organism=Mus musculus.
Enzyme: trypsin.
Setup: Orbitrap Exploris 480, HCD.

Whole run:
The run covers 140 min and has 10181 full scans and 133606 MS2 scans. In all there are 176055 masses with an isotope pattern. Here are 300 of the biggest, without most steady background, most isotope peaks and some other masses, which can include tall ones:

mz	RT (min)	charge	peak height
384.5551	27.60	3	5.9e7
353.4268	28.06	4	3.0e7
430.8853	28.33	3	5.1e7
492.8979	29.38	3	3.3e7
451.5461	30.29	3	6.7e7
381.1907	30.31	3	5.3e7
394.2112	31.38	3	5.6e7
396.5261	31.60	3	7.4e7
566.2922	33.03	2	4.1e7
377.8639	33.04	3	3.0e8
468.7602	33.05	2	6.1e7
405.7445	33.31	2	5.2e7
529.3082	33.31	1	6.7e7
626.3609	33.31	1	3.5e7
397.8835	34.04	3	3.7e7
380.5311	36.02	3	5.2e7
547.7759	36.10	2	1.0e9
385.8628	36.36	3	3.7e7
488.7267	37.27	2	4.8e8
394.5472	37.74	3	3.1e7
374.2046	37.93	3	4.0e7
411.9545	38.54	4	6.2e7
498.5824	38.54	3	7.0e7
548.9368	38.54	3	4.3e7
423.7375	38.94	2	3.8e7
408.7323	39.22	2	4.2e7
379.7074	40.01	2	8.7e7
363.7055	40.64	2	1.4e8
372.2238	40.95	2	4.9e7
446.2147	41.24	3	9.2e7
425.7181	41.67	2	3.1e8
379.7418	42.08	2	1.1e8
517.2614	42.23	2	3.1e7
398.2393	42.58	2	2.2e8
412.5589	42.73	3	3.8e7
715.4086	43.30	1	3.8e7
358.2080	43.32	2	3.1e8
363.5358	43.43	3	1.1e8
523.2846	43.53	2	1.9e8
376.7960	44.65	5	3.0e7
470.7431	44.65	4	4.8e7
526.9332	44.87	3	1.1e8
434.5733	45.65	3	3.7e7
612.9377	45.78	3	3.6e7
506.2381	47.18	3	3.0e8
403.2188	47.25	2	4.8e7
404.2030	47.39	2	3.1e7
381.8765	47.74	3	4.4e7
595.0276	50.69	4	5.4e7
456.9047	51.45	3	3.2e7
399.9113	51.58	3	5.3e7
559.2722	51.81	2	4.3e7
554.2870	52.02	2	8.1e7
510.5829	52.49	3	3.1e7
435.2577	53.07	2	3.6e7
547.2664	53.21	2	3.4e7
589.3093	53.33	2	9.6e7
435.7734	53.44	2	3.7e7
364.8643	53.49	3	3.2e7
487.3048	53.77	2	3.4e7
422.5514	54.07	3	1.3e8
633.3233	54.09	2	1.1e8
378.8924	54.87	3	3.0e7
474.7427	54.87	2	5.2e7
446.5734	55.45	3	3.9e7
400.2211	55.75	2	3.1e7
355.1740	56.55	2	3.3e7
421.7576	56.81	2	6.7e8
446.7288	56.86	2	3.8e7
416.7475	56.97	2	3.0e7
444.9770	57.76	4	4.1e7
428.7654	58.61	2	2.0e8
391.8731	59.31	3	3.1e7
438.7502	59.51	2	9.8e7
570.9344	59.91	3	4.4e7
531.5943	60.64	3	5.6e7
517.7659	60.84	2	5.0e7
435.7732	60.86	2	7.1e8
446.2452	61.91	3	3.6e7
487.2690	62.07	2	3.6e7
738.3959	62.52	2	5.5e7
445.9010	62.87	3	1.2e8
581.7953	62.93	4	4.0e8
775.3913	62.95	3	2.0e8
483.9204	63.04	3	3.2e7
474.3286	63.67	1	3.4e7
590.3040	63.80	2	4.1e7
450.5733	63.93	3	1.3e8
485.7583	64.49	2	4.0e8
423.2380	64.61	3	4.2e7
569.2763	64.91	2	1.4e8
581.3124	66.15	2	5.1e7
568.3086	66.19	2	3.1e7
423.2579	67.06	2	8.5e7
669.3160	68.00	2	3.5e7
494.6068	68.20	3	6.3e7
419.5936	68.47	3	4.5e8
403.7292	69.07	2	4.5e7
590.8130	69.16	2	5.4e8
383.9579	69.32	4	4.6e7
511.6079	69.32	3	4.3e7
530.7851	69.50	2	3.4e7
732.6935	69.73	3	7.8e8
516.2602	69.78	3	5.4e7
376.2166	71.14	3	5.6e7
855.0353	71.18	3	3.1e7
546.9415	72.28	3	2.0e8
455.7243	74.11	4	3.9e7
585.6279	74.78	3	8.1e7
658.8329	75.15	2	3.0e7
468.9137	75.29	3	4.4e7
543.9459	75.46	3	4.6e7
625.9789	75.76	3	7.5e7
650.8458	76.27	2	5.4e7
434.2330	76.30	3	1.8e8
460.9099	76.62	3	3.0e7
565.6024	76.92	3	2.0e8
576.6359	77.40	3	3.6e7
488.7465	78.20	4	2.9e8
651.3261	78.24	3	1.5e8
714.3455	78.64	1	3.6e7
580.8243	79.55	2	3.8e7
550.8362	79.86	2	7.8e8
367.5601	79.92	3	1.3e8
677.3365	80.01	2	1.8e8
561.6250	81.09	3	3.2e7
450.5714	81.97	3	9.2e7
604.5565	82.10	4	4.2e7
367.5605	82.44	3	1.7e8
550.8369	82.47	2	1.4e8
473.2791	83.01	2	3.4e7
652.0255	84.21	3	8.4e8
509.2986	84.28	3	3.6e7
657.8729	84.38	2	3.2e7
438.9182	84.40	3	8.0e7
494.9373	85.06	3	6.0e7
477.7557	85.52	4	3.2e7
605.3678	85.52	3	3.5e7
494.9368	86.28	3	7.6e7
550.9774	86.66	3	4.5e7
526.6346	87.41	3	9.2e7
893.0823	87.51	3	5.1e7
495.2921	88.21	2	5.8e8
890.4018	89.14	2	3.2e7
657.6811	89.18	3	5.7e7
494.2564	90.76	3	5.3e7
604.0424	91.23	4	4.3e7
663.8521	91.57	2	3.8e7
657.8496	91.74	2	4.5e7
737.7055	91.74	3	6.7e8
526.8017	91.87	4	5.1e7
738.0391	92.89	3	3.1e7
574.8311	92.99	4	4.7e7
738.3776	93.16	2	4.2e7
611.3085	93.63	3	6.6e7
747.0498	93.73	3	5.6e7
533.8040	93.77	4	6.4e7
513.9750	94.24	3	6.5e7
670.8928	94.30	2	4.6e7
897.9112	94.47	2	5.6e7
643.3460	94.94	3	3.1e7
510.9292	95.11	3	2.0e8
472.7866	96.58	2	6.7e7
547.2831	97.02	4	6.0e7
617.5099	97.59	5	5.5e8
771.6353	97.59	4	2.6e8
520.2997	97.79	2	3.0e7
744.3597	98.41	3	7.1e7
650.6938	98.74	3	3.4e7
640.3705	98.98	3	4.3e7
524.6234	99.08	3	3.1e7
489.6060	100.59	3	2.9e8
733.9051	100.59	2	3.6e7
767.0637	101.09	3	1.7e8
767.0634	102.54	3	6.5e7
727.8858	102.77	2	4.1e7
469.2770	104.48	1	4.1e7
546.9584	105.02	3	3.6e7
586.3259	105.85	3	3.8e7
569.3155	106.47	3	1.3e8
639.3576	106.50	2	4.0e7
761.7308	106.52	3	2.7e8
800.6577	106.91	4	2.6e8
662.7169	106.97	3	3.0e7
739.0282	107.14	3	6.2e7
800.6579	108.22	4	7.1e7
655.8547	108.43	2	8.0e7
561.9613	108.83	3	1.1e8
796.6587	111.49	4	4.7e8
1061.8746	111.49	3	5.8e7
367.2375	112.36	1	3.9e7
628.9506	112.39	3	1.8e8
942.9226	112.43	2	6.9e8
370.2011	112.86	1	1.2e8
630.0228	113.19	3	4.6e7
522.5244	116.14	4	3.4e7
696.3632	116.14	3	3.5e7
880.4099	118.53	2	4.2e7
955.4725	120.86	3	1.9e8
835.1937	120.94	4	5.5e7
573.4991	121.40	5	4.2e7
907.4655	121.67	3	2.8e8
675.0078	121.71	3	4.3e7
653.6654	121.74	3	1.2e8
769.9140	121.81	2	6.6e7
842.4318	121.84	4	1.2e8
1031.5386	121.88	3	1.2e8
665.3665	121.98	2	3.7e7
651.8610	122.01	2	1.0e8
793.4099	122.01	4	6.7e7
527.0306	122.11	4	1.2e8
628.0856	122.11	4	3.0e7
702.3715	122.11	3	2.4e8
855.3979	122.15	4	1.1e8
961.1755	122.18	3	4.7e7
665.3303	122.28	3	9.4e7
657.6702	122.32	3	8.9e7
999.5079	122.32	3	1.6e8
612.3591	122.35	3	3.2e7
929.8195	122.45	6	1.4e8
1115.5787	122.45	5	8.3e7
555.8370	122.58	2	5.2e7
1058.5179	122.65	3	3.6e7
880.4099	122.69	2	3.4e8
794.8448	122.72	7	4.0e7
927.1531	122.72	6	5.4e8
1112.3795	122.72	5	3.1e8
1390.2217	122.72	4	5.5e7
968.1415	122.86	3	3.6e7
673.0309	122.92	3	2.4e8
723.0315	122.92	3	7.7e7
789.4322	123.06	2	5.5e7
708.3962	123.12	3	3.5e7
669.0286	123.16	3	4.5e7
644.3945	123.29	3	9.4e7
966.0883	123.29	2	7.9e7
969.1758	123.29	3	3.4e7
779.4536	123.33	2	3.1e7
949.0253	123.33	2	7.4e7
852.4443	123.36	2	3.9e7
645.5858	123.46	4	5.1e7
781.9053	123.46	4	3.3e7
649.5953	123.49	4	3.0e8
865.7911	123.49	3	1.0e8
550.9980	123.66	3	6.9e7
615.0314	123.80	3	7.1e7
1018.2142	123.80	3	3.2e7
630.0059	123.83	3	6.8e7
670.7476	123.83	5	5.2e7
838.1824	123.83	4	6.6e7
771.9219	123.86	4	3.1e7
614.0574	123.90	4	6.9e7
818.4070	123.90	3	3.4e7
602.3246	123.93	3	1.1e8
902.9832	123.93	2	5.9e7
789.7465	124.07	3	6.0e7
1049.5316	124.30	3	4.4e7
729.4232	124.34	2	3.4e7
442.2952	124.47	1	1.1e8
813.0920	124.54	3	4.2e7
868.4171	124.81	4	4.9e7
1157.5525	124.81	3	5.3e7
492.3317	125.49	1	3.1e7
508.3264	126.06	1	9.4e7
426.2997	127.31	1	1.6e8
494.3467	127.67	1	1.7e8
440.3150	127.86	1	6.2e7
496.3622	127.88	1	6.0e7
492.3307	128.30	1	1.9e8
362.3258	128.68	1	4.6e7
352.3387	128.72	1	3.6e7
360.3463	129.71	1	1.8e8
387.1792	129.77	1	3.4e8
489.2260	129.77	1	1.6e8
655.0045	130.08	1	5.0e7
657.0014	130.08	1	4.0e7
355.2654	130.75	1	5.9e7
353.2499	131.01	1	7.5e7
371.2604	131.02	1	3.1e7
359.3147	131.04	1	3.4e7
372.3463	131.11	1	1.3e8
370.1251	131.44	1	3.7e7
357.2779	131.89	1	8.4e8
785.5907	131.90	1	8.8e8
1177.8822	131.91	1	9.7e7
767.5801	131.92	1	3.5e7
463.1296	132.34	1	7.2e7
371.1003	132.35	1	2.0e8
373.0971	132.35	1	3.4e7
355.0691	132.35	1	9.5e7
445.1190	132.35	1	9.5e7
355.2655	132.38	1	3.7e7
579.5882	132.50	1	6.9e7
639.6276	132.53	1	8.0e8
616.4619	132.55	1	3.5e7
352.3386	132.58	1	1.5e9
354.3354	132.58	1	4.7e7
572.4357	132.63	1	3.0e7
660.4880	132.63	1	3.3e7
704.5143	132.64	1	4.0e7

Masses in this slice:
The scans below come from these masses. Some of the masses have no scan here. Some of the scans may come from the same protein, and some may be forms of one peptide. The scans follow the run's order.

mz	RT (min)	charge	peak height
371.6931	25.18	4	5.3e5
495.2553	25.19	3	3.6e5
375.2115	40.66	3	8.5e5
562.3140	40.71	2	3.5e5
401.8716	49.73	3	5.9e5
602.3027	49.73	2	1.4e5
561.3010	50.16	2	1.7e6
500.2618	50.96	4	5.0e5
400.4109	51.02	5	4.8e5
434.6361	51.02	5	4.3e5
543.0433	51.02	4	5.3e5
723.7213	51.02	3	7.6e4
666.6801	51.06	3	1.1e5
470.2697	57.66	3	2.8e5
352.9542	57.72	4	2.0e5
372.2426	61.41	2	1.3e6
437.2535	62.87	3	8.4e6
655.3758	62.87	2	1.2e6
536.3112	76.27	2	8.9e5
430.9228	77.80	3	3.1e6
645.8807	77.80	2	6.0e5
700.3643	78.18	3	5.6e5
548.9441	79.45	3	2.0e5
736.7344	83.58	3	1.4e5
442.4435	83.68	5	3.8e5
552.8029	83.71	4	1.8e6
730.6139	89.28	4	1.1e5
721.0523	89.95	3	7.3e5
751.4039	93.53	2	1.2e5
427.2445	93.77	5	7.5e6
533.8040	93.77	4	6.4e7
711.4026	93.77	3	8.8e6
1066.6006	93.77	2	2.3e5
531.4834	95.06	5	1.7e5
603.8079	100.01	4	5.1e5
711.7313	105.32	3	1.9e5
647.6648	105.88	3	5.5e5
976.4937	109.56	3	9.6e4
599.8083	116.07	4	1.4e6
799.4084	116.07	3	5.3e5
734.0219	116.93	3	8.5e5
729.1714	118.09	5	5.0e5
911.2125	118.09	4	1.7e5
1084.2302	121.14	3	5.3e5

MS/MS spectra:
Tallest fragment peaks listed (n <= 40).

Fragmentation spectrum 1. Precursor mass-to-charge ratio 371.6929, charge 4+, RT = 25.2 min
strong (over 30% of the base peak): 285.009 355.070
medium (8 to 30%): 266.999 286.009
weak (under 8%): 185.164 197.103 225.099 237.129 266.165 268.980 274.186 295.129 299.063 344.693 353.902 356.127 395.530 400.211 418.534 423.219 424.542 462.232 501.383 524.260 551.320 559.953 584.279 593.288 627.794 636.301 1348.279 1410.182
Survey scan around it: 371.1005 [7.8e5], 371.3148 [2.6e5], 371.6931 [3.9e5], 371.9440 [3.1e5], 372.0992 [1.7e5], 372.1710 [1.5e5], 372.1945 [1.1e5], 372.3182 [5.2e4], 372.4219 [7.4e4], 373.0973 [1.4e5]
Fragment assignments: 185.164 is a2, 295.129 is y2, 344.693 is y5 2+, 395.530 is y9 3+, 400.211 is y6-H2O 2+, 423.219 is y3, 424.542 is y10 3+, 462.232 is y11 3+, 524.260 is y8 2+, 551.320 is y4, 584.279 is y9-NH3 2+, 627.794 is y10-NH3 2+, 636.301 is y10 2+
Match: VLSHTEEHKKFE (confident)

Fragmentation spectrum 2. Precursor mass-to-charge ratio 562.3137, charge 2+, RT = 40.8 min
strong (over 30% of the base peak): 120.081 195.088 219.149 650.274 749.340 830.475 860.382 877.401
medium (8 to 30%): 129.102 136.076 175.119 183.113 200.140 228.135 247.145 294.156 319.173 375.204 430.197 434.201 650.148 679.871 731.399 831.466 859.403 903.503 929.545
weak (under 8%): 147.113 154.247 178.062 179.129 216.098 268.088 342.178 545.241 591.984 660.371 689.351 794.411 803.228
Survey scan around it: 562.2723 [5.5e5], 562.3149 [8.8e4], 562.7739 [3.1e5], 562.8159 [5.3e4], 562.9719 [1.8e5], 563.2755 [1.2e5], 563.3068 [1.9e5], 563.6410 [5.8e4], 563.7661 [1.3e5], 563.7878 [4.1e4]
Fragment assignments: 175.119 is y1, 195.088 is b2, 294.156 is b3, 342.178 is y3-NH3, 660.371 is y6, 731.399 is y7, 830.475 is y8, 929.545 is y9
Match: GHVVATSLPSR (confident)

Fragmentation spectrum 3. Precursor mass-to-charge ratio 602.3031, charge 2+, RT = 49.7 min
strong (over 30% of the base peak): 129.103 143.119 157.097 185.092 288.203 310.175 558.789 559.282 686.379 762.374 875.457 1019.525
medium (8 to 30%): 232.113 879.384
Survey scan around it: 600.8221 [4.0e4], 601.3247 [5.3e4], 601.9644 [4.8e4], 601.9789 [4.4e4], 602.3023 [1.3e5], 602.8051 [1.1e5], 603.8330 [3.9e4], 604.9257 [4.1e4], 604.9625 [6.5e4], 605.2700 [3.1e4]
Fragment assignments: 129.103 is y1-H2O, 157.097 is a2, 185.092 is b2, 310.175 is y2, 558.789 is y10 2+, 762.374 is y6, 875.457 is y7, 1019.525 is y9
Match: SPGSLSLHDYK (confident)

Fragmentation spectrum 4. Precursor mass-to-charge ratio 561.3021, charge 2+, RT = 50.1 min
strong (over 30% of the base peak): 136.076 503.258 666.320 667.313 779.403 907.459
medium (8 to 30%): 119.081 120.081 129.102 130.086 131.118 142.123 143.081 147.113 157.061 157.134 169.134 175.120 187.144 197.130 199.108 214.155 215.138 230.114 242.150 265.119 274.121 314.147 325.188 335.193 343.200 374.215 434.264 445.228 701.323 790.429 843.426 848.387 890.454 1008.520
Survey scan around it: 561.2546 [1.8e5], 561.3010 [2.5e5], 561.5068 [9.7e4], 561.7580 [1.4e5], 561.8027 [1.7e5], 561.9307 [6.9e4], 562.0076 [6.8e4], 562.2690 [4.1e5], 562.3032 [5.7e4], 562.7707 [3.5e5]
Fragment assignments: 136.076 is Imm-Y, 175.120 is y1, 187.144 is a2, 197.130 is b2-H2O, 214.155 is internal-QL-CO, 215.138 is b2, 230.114 is internal-TQ, 242.150 is internal-QL, 325.188 is b3-H2O, 343.200 is b3, 374.215 is y3, 445.228 is y7-H2O 2+, 503.258 is y4, 666.320 is y5, 779.403 is y6, 907.459 is y7, 1008.520 is y8
Match: LTQLYEQAR (confident)

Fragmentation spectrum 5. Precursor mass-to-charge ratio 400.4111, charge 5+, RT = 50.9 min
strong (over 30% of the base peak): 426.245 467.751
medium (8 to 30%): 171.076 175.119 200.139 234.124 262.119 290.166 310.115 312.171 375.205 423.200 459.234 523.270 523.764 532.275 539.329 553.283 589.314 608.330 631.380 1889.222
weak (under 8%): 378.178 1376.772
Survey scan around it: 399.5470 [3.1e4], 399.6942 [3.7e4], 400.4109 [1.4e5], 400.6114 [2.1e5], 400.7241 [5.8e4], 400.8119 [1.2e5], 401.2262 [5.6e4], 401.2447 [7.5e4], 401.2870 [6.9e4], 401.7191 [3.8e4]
Fragment assignments: 175.119 is y1, 310.115 is b3, 312.171 is y8 3+, 423.200 is b4, 459.234 is y8-NH3 2+, 467.751 is y8 2+, 523.270 is y9-H2O 2+, 523.764 is b10-H2O 2+, 532.275 is y9 2+, 553.283 is y5, 589.314 is b6-H2O
Match: GDHLLATNLEPQRPSHGR (probable)

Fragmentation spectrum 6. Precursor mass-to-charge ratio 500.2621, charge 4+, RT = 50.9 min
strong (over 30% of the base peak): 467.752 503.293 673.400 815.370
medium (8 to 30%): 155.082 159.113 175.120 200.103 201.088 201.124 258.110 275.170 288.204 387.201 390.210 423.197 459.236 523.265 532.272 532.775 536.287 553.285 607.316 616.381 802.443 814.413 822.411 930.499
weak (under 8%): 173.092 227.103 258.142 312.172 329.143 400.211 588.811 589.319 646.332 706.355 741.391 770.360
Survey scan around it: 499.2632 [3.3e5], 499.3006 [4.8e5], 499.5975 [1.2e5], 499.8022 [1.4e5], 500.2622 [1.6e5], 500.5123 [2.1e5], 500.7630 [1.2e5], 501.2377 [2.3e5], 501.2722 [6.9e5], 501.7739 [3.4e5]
The same neutral mass as scan 5, at another charge and at about the same time. Shared peaks include that scan's b4, y1, y5, y8 2+, y8 3+ and y9 2+.
Fragment assignments: 175.120 is y1, 312.172 is y8 3+, 423.197 is b4, 459.236 is y8-NH3 2+, 467.752 is y8 2+, 523.265 is y9-H2O 2+, 532.272 is y9 2+, 532.775 is b10 2+, 536.287 is b5, 553.285 is y5, 588.811 is y10 2+, 589.319 is b6-H2O, 607.316 is b6, 822.411 is b8
Match: GDHLLATNLEPQRPSHGR (probable)

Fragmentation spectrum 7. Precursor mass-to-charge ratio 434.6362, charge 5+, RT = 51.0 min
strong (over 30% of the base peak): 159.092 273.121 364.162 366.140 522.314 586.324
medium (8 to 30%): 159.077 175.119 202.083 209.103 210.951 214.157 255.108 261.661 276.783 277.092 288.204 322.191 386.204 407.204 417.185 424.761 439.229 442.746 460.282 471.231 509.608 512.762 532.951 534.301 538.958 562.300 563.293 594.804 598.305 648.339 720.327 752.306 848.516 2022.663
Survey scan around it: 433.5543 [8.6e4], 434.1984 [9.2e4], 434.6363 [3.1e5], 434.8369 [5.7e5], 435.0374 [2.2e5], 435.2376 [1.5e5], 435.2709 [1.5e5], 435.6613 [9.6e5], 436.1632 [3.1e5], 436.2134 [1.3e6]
Fragment assignments: 159.077 is internal-AS, 175.119 is y1, 202.083 is internal-SN, 255.108 is b3-H2O, 261.661 is y4 2+, 273.121 is b3, 288.204 is y2, 386.204 is b4, 424.761 is y7 2+, 460.282 is y8 2+, 509.608 is y13 3+, 522.314 is y4, 562.300 is y15 3+, 586.324 is y10 2+, 848.516 is y7
Match: GSQLVASNQLHDAPTKPHIR (confident)

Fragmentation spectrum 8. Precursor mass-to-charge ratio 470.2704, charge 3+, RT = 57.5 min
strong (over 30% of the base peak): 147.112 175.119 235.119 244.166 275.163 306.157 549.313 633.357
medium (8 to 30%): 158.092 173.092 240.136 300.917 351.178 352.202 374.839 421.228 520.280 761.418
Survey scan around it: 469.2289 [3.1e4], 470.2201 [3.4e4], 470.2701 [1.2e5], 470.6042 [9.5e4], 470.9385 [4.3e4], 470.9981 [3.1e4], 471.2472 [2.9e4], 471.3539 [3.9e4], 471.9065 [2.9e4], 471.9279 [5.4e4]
Fragment assignments: 147.112 is y1, 235.119 is internal-PH, 240.136 is b2-H2O, 244.166 is y2, 275.163 is y5 2+, 306.157 is internal-PHA, 520.280 is b4, 549.313 is y5, 633.357 is b5, 761.418 is b6
Match: KEVYLQVPHAPK (confident)

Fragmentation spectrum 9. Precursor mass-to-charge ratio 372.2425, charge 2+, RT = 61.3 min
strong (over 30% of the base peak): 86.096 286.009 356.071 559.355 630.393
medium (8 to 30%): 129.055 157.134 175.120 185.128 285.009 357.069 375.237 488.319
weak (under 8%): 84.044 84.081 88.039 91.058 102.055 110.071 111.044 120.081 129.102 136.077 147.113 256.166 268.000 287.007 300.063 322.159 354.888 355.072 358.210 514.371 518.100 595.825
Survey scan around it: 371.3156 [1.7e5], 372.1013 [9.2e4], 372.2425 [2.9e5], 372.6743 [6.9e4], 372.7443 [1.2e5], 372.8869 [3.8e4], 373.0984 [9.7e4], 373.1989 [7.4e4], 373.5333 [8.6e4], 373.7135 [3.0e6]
Fragment assignments: 86.096 is Imm-L/I, 157.134 is a2, 175.120 is y1, 185.128 is b2, 256.166 is b3, 358.210 is y3-NH3, 375.237 is y3, 488.319 is y4, 559.355 is y5, 630.393 is y6
Match: IAAISLR (confident)

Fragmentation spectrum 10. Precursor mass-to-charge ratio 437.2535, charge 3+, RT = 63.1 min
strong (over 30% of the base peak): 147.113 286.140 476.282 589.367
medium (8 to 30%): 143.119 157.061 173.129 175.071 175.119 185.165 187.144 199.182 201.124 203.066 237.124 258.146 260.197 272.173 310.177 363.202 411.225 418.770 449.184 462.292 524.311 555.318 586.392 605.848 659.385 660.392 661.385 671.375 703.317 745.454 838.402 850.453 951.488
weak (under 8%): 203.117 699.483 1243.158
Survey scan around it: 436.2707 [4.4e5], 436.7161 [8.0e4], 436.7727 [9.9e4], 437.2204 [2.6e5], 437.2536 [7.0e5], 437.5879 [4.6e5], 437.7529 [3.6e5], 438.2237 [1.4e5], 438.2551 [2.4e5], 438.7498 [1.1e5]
Fragment assignments: 147.113 is y1, 173.129 is a2, 187.144 is y3 2+, 201.124 is b2, 258.146 is b3, 260.197 is y2, 418.770 is y8 2+, 462.292 is y9 2+, 555.318 is y11 2+, 586.392 is y6, 605.848 is y12 2+, 699.483 is y7, 838.402 is b9
Match: VTGESHIGGVLLK (confident)
Apparently also in the isolation window: DGLILTSR, charge 2, m/z 437.75; its peaks: 175.119 is y1, 286.140 is b3, 363.202 is y3, 476.282 is y4, 589.367 is y5

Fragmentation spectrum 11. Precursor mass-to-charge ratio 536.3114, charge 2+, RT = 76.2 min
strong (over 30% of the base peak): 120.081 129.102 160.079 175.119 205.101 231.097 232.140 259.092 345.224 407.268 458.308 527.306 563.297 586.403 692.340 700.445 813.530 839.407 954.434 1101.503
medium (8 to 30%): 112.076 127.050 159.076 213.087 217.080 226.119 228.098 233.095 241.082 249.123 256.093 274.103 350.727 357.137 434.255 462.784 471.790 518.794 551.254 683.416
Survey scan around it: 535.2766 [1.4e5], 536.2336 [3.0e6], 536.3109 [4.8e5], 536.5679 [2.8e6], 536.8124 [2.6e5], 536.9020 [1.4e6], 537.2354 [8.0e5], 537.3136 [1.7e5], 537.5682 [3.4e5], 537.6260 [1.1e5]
Fragment assignments: 175.119 is y1, 231.097 is a2, 232.140 is y2, 241.082 is b2-H2O, 259.092 is b2, 345.224 is y3, 350.727 is y6 2+, 407.268 is y7 2+, 458.308 is y4, 462.784 is y8-H2O 2+, 471.790 is y8 2+, 527.306 is p-H2O 2+, 586.403 is y5, 683.416 is y6-NH3, 700.445 is y6, 813.530 is y7
Match: EELNKLLGR (confident)

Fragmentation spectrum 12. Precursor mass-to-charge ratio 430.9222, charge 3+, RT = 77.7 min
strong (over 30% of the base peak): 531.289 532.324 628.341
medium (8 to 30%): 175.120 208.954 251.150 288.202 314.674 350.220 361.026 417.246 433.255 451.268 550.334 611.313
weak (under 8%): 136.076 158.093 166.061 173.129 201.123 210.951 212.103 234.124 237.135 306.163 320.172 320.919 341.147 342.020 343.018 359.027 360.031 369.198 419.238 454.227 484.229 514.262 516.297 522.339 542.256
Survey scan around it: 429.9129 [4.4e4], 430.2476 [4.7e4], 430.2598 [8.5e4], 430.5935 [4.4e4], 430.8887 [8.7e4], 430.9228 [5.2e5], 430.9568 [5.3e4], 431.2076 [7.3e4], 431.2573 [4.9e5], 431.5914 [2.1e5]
Fragment assignments: 158.093 is y1-NH3, 173.129 is internal-VT-CO, 175.120 is y1, 201.123 is internal-VT, 212.103 is internal-PN, 237.135 is internal-HV, 251.150 is b2, 288.202 is y2, 306.163 is y5-NH3 2+, 314.674 is y5 2+, 341.147 is internal-PNE, 350.220 is b3, 417.246 is y3, 433.255 is b4-H2O, 451.268 is b4, 454.227 is internal-LPNE, 514.262 is y4-NH3, 522.339 is a5, 531.289 is y4, 532.324 is b5-H2O, 550.334 is b5, 611.313 is y5-NH3, 628.341 is y5
Match: LHVTVLPNELR (confident)

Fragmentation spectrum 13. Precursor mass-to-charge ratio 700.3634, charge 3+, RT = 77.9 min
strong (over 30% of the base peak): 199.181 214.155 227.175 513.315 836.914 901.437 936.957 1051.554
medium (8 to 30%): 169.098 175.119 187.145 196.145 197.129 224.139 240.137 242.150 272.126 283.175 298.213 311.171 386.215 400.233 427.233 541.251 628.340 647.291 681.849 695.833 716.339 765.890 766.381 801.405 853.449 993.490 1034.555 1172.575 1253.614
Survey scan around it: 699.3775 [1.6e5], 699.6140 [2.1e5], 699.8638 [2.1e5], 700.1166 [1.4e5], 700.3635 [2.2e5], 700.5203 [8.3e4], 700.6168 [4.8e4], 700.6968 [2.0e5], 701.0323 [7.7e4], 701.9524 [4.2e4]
Fragment assignments: 175.119 is y1, 199.181 is a2, 227.175 is b2, 272.126 is internal-AEA, 298.213 is b3, 386.215 is internal-TRQ, 716.339 is y11 2+, 801.405 is y13 2+, 836.914 is y14 2+, 901.437 is y15 2+, 936.957 is y16 2+, 993.490 is y17 2+
Match: LLAEAAVELQEENTRQER (probable)
Apparently also in the isolation window: QLPAAAPDKTEVTGDHIPTPQDLPQR, charge 4, m/z 699.62; its peaks: 242.150 is b2, 400.233 is y3, 513.315 is y4, 628.340 is y5, 853.449 is y7, 1051.554 is y9

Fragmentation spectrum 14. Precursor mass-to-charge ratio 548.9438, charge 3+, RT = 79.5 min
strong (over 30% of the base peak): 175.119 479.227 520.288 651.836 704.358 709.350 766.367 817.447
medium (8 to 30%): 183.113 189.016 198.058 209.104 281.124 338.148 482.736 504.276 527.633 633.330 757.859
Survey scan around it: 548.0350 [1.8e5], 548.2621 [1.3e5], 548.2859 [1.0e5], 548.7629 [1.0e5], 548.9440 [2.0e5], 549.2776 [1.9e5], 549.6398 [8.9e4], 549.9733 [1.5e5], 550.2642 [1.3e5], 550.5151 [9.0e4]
Fragment assignments: 175.119 is y1, 504.276 is y4, 633.330 is y5, 651.836 is y11 2+, 704.358 is y6, 709.350 is y12 2+, 757.859 is y13-NH3 2+, 766.367 is y13 2+, 817.447 is y7
Match: LNDAERELAEISER (confident)

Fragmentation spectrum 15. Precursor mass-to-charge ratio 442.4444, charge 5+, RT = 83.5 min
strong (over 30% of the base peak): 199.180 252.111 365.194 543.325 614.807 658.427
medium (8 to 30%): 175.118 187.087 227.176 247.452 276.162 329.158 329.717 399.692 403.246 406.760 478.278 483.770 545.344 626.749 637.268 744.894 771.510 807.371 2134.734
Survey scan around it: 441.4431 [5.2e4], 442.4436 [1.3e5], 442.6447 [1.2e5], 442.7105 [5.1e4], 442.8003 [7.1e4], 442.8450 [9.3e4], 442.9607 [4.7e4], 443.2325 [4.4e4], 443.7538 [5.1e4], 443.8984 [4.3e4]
Fragment assignments: 175.118 is y1, 252.111 is b2, 276.162 is y2, 365.194 is b3, 478.278 is b4, 543.325 is y5, 744.894 is y14 2+
Match: NHILLEDAHASTLHLPAVTR (probable)

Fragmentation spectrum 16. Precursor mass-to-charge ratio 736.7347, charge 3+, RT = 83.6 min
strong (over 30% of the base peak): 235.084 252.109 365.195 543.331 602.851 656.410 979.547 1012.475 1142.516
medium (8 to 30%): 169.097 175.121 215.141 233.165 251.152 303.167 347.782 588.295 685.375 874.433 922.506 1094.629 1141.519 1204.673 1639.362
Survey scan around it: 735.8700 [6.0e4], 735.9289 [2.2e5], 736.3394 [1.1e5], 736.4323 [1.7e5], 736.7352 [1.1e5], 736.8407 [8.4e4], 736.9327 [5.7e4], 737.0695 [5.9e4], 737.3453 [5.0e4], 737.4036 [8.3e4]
Same neutral mass as scan 15, in a different charge state and at about the same time. Shared peaks include that scan's b2, b3, y1 and y5.
Fragment assignments: 175.121 is y1, 235.084 is b2-NH3, 252.109 is b2, 365.195 is b3, 543.331 is y5, 656.410 is y6, 922.506 is y17 2+, 1094.629 is y10
Match: NHILLEDAHASTLHLPAVTR (probable)

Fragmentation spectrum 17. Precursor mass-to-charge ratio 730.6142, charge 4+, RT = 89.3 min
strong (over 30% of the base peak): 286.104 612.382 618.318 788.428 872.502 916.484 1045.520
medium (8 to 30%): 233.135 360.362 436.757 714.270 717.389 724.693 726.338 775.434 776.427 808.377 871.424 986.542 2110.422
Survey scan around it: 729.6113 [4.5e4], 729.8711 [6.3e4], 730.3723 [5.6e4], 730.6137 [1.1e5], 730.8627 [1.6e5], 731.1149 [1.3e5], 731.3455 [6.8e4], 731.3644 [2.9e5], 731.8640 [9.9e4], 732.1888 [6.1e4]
Fragment assignments: 436.757 is y8 2+, 612.382 is y6, 775.434 is y7, 872.502 is y8, 986.542 is y9
Match: AGGSNGGSGNKPQGPEAPAEGLNPYGLVAPR (possible)
Apparently also in the isolation window: SSEIEQAVQSLDR, charge 2, m/z 731.36; its peaks: 618.318 is y5, 717.389 is y6, 788.428 is y7, 916.484 is y8, 1045.520 is y9

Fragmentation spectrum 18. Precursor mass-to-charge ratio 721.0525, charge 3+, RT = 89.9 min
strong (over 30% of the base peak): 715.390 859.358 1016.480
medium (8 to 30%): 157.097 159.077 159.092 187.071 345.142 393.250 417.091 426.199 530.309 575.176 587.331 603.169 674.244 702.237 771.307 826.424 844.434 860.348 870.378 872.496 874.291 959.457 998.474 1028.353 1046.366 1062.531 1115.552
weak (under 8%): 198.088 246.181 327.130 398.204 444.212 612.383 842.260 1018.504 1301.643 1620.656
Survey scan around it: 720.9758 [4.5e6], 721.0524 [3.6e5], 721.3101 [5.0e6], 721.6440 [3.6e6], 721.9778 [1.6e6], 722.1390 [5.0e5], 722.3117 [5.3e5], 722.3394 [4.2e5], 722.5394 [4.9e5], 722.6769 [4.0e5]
Fragment assignments: 612.383 is y6, 715.390 is p-NH3 3+, 872.496 is y8, 1062.531 is b11
Match: KPQGPEAPAEGLNPYGLVAPR (possible)

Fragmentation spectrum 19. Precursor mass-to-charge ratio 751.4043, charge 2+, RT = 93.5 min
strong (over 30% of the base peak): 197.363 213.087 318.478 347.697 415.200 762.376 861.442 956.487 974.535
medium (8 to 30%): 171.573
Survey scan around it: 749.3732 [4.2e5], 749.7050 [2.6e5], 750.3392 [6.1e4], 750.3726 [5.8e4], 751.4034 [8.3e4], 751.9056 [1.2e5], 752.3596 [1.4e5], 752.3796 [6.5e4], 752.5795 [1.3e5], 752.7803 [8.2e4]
Fragment assignments: 415.200 is b3, 762.376 is y6, 861.442 is y7, 974.535 is y8
Match: WDILLVSDEKQR (probable)

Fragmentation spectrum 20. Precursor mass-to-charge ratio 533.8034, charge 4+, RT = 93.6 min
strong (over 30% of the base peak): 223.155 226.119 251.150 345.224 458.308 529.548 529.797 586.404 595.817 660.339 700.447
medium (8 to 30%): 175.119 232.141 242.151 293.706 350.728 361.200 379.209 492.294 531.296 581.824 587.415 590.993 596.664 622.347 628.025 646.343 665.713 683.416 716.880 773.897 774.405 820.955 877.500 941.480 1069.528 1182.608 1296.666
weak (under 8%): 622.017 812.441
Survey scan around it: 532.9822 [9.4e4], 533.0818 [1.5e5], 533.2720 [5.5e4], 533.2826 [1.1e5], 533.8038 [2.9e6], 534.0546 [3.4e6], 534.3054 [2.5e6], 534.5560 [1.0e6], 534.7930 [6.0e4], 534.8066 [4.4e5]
Relative to scan 11, this peptide measures about 1060.58 Da heavier. Recurring here: scan 11's y1, y2, y3, y4, y5, y6 and y6 2+.
Fragment assignments: 175.119 is y1, 223.155 is a2, 232.141 is y2, 242.151 is internal-LQ, 251.150 is b2, 293.706 is y5 2+, 345.224 is y3, 350.728 is y6 2+, 361.200 is b3-H2O, 379.209 is b3, 458.308 is y4, 492.294 is b4, 529.548 is p-NH3 4+, 529.797 is p-NH3 4+ M+1, 531.296 is b9 2+, 586.404 is y5, 595.817 is b10 2+, 596.664 is b15 3+, 628.025 is y16 3+, 660.339 is b11 2+, 665.713 is y17 3+, 683.416 is y6-NH3, 700.447 is y6, 716.880 is b12 2+, 773.897 is b13 2+, 774.405 is b13 2+ M+1, 812.441 is y14-NH3 2+, 820.955 is y14 2+, 877.500 is y15 2+
Match: HLQLAIRNDEELNKLLGR (confident)

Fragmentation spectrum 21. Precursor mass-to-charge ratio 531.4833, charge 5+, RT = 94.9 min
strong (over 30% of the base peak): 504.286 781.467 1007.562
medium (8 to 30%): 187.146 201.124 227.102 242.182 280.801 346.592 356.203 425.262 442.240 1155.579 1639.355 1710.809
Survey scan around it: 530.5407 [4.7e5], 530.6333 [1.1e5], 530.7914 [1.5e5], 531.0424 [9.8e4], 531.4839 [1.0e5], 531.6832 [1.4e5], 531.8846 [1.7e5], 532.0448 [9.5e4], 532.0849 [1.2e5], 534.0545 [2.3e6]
Fragment assignments: 201.124 is internal-SL, 227.102 is internal-PE, 425.262 is y3, 504.286 is y8 2+, 781.467 is y6, 1007.562 is y8
Match: LKGSAPSDM[Oxidation]LDSLTTIPELKDHLR (possible)

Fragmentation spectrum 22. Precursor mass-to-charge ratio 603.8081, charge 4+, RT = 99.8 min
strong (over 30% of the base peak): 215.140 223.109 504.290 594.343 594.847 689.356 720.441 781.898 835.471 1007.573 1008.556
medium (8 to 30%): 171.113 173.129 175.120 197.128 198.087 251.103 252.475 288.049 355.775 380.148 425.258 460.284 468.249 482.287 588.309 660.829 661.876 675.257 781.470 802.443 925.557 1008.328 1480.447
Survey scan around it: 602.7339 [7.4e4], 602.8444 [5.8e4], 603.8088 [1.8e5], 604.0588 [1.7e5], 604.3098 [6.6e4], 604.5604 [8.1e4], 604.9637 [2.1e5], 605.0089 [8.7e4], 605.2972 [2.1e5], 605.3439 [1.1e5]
Fragment assignments: 175.120 is y1, 198.087 is b3-H2O, 425.258 is y3, 504.290 is y8 2+, 661.876 is y11 2+, 781.470 is y6, 1007.573 is y8
Match: GSAPSDM[Oxidation]LDSLTTIPELKDHLR (possible)

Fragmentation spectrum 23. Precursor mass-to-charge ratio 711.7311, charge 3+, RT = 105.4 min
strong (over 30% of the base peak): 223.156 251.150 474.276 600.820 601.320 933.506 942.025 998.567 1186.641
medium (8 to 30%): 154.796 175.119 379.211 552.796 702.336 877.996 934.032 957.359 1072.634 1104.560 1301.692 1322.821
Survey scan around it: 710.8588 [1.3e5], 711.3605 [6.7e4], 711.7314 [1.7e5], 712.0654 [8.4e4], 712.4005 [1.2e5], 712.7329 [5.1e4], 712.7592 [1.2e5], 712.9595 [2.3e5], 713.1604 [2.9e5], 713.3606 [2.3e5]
Relative to scan 20, the neutral mass is about 0.99 Da heavier. Shared peaks include scan 20's b2, b3 and y1. Moved by the same mass, divided by the ion's charge: scan 20's y15 2+ to 877.996.
Fragment assignments: 175.119 is y1, 223.156 is a2, 251.150 is b2, 379.211 is b3, 474.276 is b8 2+, 877.996 is y15 2+, 933.506 is y16-NH3 2+, 942.025 is y16 2+, 998.567 is y17 2+, 1186.641 is y10
Match: HLQLAIRN[Deamidated]DEELNKLLGR (likely) / HLQLAIRNDEELN[Deamidated]KLLGR (unlikely)
The fragments leave the site open.

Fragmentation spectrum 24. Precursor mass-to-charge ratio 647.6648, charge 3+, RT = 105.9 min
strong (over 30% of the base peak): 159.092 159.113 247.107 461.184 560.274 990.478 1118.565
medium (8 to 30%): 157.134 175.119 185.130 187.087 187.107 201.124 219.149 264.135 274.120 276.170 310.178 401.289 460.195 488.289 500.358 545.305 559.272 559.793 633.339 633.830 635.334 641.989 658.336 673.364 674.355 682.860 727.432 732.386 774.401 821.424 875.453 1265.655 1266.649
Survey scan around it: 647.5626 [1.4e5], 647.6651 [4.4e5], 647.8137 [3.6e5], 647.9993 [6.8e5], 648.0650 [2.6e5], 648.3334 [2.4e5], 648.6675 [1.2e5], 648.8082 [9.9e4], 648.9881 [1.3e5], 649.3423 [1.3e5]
Fragment assignments: 159.092 is Imm-W, 201.124 is internal-LS, 264.135 is a2, 274.120 is b2-H2O, 276.170 is internal-FK, 310.178 is y2, 460.195 is b3-H2O, 461.184 is b3-NH3, 559.272 is b4-H2O, 559.793 is y9 2+, 560.274 is y4, 641.989 is p-NH3 3+, 658.336 is b5-H2O, 673.364 is y5, 674.355 is y11-NH3 2+, 682.860 is y11 2+, 732.386 is y12 2+, 774.401 is y6, 875.453 is y7, 990.478 is y8, 1118.565 is y9, 1265.655 is y10, 1266.649 is y10 M+1
Match: QYWVVFKDTTLSYYK (confident)

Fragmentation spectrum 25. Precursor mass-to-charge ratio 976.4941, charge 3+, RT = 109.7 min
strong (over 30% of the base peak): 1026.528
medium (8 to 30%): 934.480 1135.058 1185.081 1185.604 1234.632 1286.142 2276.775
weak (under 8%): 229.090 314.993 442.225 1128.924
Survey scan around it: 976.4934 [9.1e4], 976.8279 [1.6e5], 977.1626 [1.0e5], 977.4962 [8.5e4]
Fragment assignments: 442.225 is b5-H2O, 934.480 is y16 2+, 1026.528 is y18 2+, 1185.081 is y21 2+, 1234.632 is y22 2+
Match: GTTVTVTTDPSPPTITIPEELREGMER (possible)

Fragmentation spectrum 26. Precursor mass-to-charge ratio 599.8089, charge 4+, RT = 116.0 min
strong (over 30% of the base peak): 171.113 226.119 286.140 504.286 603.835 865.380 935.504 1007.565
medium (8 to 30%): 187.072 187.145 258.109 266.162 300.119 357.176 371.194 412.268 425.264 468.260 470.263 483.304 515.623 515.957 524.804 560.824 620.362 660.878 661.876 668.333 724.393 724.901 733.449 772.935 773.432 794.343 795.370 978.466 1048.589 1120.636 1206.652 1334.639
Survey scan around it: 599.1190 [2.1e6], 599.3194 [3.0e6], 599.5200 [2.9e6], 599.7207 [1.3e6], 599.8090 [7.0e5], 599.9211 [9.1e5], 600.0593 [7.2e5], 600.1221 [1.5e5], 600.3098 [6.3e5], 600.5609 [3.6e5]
Fragment assignments: 300.119 is internal-PSD, 425.264 is y3, 504.286 is y8 2+, 560.824 is y9 2+, 661.876 is y11 2+, 1007.565 is y8, 1120.636 is y9
Match: GSAPSDMLDSLTTIPELKDHLR (possible)

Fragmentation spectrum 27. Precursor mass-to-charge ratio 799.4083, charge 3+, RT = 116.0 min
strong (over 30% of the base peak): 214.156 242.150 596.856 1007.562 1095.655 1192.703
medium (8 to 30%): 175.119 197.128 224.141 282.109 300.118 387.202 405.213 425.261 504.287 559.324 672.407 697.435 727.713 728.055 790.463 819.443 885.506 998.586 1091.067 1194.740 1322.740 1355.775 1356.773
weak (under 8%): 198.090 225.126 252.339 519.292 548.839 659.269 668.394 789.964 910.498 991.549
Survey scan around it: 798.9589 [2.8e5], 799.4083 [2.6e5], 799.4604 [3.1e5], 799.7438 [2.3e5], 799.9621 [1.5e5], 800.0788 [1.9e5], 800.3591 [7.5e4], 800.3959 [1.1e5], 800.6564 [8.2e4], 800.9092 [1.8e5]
Fragment assignments: 175.119 is y1, 198.090 is b3-H2O, 282.109 is internal-PSD-H2O, 300.118 is internal-PSD, 425.261 is y3, 504.287 is y8 2+, 659.269 is internal-PSDMLD, 668.394 is y5, 727.713 is y19 3+, 819.443 is y14 2+, 910.498 is y7, 1007.562 is y8, 1091.067 is y19 2+, 1322.740 is y11
Match: GSAPSDMLDSLTTIPELKDHLR (probable)
Apparently also in the isolation window: QIYPPINVLPSLSR, charge 2, m/z 798.96; its peaks: 242.150 is b2, 405.213 is b3, 672.407 is y6, 1095.655 is y10, 1192.703 is y11, 1355.775 is y12

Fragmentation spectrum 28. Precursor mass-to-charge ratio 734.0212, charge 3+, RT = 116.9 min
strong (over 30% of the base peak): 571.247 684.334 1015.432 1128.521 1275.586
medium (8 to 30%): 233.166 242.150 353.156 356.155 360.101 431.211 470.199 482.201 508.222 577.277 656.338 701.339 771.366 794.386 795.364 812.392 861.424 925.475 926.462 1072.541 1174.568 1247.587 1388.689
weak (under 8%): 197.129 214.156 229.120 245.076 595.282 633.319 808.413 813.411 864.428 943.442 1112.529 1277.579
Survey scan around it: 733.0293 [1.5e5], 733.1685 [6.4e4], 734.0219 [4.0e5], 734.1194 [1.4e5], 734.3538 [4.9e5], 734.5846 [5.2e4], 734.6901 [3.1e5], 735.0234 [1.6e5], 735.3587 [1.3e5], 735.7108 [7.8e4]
Fragment assignments: 214.156 is internal-LQ-CO, 229.120 is internal-LD, 242.150 is internal-LQ, 245.076 is internal-DE, 353.156 is internal-TGGH, 356.155 is y3, 360.101 is internal-DED, 470.199 is y5, 508.222 is b9 2+, 571.247 is y6, 656.338 is b6, 684.334 is y7, 771.366 is b7, 794.386 is y8-H2O, 795.364 is y8-NH3, 812.392 is y8, 925.475 is y9, 1015.432 is b9, 1072.541 is y10, 1128.521 is b10, 1247.587 is a11, 1275.586 is b11, 1388.689 is b12
Match: ARGEELDEDLFLQLTGGHEA (confident)

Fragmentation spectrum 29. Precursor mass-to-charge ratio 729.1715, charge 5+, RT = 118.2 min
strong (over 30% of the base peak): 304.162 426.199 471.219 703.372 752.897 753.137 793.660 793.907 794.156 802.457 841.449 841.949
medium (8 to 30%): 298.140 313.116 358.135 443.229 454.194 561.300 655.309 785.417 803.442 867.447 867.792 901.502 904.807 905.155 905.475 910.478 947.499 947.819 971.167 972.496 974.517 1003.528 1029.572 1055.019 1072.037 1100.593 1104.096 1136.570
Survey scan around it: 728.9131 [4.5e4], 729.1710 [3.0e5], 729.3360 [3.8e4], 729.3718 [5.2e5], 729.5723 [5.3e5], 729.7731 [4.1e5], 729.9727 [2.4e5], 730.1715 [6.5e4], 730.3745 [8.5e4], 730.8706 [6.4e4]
Fragment assignments: 298.140 is internal-PAE, 304.162 is y2, 358.135 is b4, 454.194 is b5-NH3, 471.219 is b5, 561.300 is y15 3+, 703.372 is y6, 785.417 is y20 3+, 841.449 is y15 2+, 841.949 is y15 2+ M+1, 901.502 is y8, 947.499 is y24 3+, 971.167 is y25 3+, 1003.528 is y26 3+, 1029.572 is y9, 1100.593 is y10, 1104.096 is y19 2+
Match: GGENIYPAELEDFFLKHPQVQEAQVVGVKDER (probable)

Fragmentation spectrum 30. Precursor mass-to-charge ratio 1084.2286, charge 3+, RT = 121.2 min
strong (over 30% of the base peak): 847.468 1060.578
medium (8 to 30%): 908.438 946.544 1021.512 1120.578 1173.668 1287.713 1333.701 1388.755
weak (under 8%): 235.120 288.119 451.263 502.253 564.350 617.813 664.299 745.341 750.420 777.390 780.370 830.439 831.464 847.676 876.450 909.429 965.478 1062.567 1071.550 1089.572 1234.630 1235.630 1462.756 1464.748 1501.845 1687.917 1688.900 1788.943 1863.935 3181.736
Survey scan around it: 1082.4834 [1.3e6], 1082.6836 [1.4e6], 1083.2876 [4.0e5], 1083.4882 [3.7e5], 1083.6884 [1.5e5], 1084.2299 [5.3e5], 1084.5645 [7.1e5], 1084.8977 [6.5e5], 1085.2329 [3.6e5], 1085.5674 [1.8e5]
Fragment assignments: 235.120 is internal-PH, 288.119 is internal-ETG, 451.263 is y3, 502.253 is b9-H2O 2+, 564.350 is y4, 617.813 is b11 2+, 750.420 is y6, 780.370 is b7, 830.439 is y7-NH3, 847.468 is y7, 908.438 is b8, 946.544 is y8, 1021.512 is b9, 1060.578 is y9, 1120.578 is b10, 1173.668 is y10, 1234.630 is b11, 1235.630 is b11 M+1, 1287.713 is y11, 1333.701 is b12, 1388.755 is y12, 1462.756 is b13, 1501.845 is y13, 1687.917 is y15, 1788.943 is y16
Match: IMPHTEAQIVNVETGELTNLNVPGELYIR (confident)

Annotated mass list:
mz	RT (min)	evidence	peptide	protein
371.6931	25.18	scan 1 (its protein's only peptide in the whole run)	VLSHTEEHKKFE	Hacd2 (rests on one peptide)
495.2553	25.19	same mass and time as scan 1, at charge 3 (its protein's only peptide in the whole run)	VLSHTEEHKKFE	Hacd2 (rests on one peptide)
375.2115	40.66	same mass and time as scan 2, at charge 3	GHVVATSLPSR	Siglec1
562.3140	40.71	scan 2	GHVVATSLPSR	Siglec1
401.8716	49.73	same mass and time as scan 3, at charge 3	SPGSLSLHDYK	Junb
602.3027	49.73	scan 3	SPGSLSLHDYK	Junb
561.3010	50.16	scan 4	LTQLYEQAR	Fermt3
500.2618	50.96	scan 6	GDHLLATNLEPQRPSHGR	Siglec1
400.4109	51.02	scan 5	GDHLLATNLEPQRPSHGR	Siglec1
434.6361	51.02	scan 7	GSQLVASNQLHDAPTKPHIR	Siglec1
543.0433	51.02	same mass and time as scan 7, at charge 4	GSQLVASNQLHDAPTKPHIR	Siglec1
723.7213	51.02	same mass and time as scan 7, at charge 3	GSQLVASNQLHDAPTKPHIR	Siglec1
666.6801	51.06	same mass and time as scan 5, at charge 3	GDHLLATNLEPQRPSHGR	Siglec1
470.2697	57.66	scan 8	KEVYLQVPHAPK	Siglec1
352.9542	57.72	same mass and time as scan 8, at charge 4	KEVYLQVPHAPK	Siglec1
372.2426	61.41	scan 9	IAAISLR	Siglec1
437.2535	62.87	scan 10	VTGESHIGGVLLK	Fermt3
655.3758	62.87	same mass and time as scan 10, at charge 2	VTGESHIGGVLLK	Fermt3
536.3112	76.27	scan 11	EELNKLLGR	H2ac4 (or a close relative)
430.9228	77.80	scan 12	LHVTVLPNELR	Siglec1
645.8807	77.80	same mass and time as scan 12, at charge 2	LHVTVLPNELR	Siglec1
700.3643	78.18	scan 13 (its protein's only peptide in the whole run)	LLAEAAVELQEENTRQER	Zfyve19 (rests on one peptide)
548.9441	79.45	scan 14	LNDAERELAEISER	Slc4a1ap
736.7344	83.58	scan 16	NHILLEDAHASTLHLPAVTR	Siglec1
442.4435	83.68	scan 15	NHILLEDAHASTLHLPAVTR	Siglec1
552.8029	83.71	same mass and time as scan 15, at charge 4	NHILLEDAHASTLHLPAVTR	Siglec1
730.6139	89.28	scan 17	AGGSNGGSGNKPQGPEAPAEGLNPYGLVAPR (uncertain)	Fermt3, if the peptide is right
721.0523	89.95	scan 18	KPQGPEAPAEGLNPYGLVAPR (uncertain)	Fermt3, if the peptide is right
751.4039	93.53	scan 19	WDILLVSDEKQR	Gsdmd
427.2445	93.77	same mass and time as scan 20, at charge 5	HLQLAIRNDEELNKLLGR	H2ac4 (or a close relative)
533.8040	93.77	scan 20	HLQLAIRNDEELNKLLGR	H2ac4 (or a close relative)
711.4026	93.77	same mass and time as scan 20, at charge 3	HLQLAIRNDEELNKLLGR	H2ac4 (or a close relative)
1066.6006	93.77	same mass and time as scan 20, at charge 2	HLQLAIRNDEELNKLLGR	H2ac4 (or a close relative)
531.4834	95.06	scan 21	LKGSAPSDM[Oxidation]LDSLTTIPELKDHLR (uncertain)	Fermt3, if the peptide is right
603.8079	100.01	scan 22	GSAPSDM[Oxidation]LDSLTTIPELKDHLR (uncertain)	Fermt3, if the peptide is right
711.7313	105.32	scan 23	HLQLAIRN[Deamidated]DEELNKLLGR (site uncertain)	H2ac4 (or a close relative)
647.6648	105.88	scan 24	QYWVVFKDTTLSYYK	Fermt3
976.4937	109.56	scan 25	GTTVTVTTDPSPPTITIPEELREGMER (uncertain)	Siglec1, if the peptide is right
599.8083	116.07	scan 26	GSAPSDMLDSLTTIPELKDHLR (uncertain)	Fermt3, if the peptide is right
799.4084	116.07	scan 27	GSAPSDMLDSLTTIPELKDHLR	Fermt3
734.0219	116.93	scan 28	ARGEELDEDLFLQLTGGHEA	Fermt3
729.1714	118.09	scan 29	GGENIYPAELEDFFLKHPQVQEAQVVGVKDER	Acsf2
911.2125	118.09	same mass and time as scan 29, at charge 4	GGENIYPAELEDFFLKHPQVQEAQVVGVKDER	Acsf2
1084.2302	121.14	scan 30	IMPHTEAQIVNVETGELTNLNVPGELYIR	Acsf2

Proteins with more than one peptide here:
- Scans 2, 5, 6, 7, 8, 9, 12, 15 and 16: 7 peptides of Sialoadhesin (Siglec1, Q62230). These scans cover residues 229-240, 364-383, 641-651, 828-845, 943-949, 1037-1047 and 1567-1586 of its 1695 residues. Scan 25 may belong here too.
- Scans 4, 10, 24, 27 and 28: 5 peptides of Fermitin family homolog 3 (Fermt3, Q8K1B8). These scans cover residues 36-48, 268-276, 336-357, 371-385 and 645-664 of its 665 residues. Scans 17, 18, 21, 22 and 26 may belong here too.
- Scans 11, 20 and 23: 2 peptides of Histone H2A type 1-B (H2ac4, C0HKE1). These scans cover residues 83-100 of its 130 residues. Each could also come from a close relative.
- Scans 29 and 30: 2 peptides of Medium-chain acyl-CoA ligase ACSF2, mitochondrial (Acsf2, Q8VCW8). These scans cover residues 436-464 and 516-547 of its 615 residues.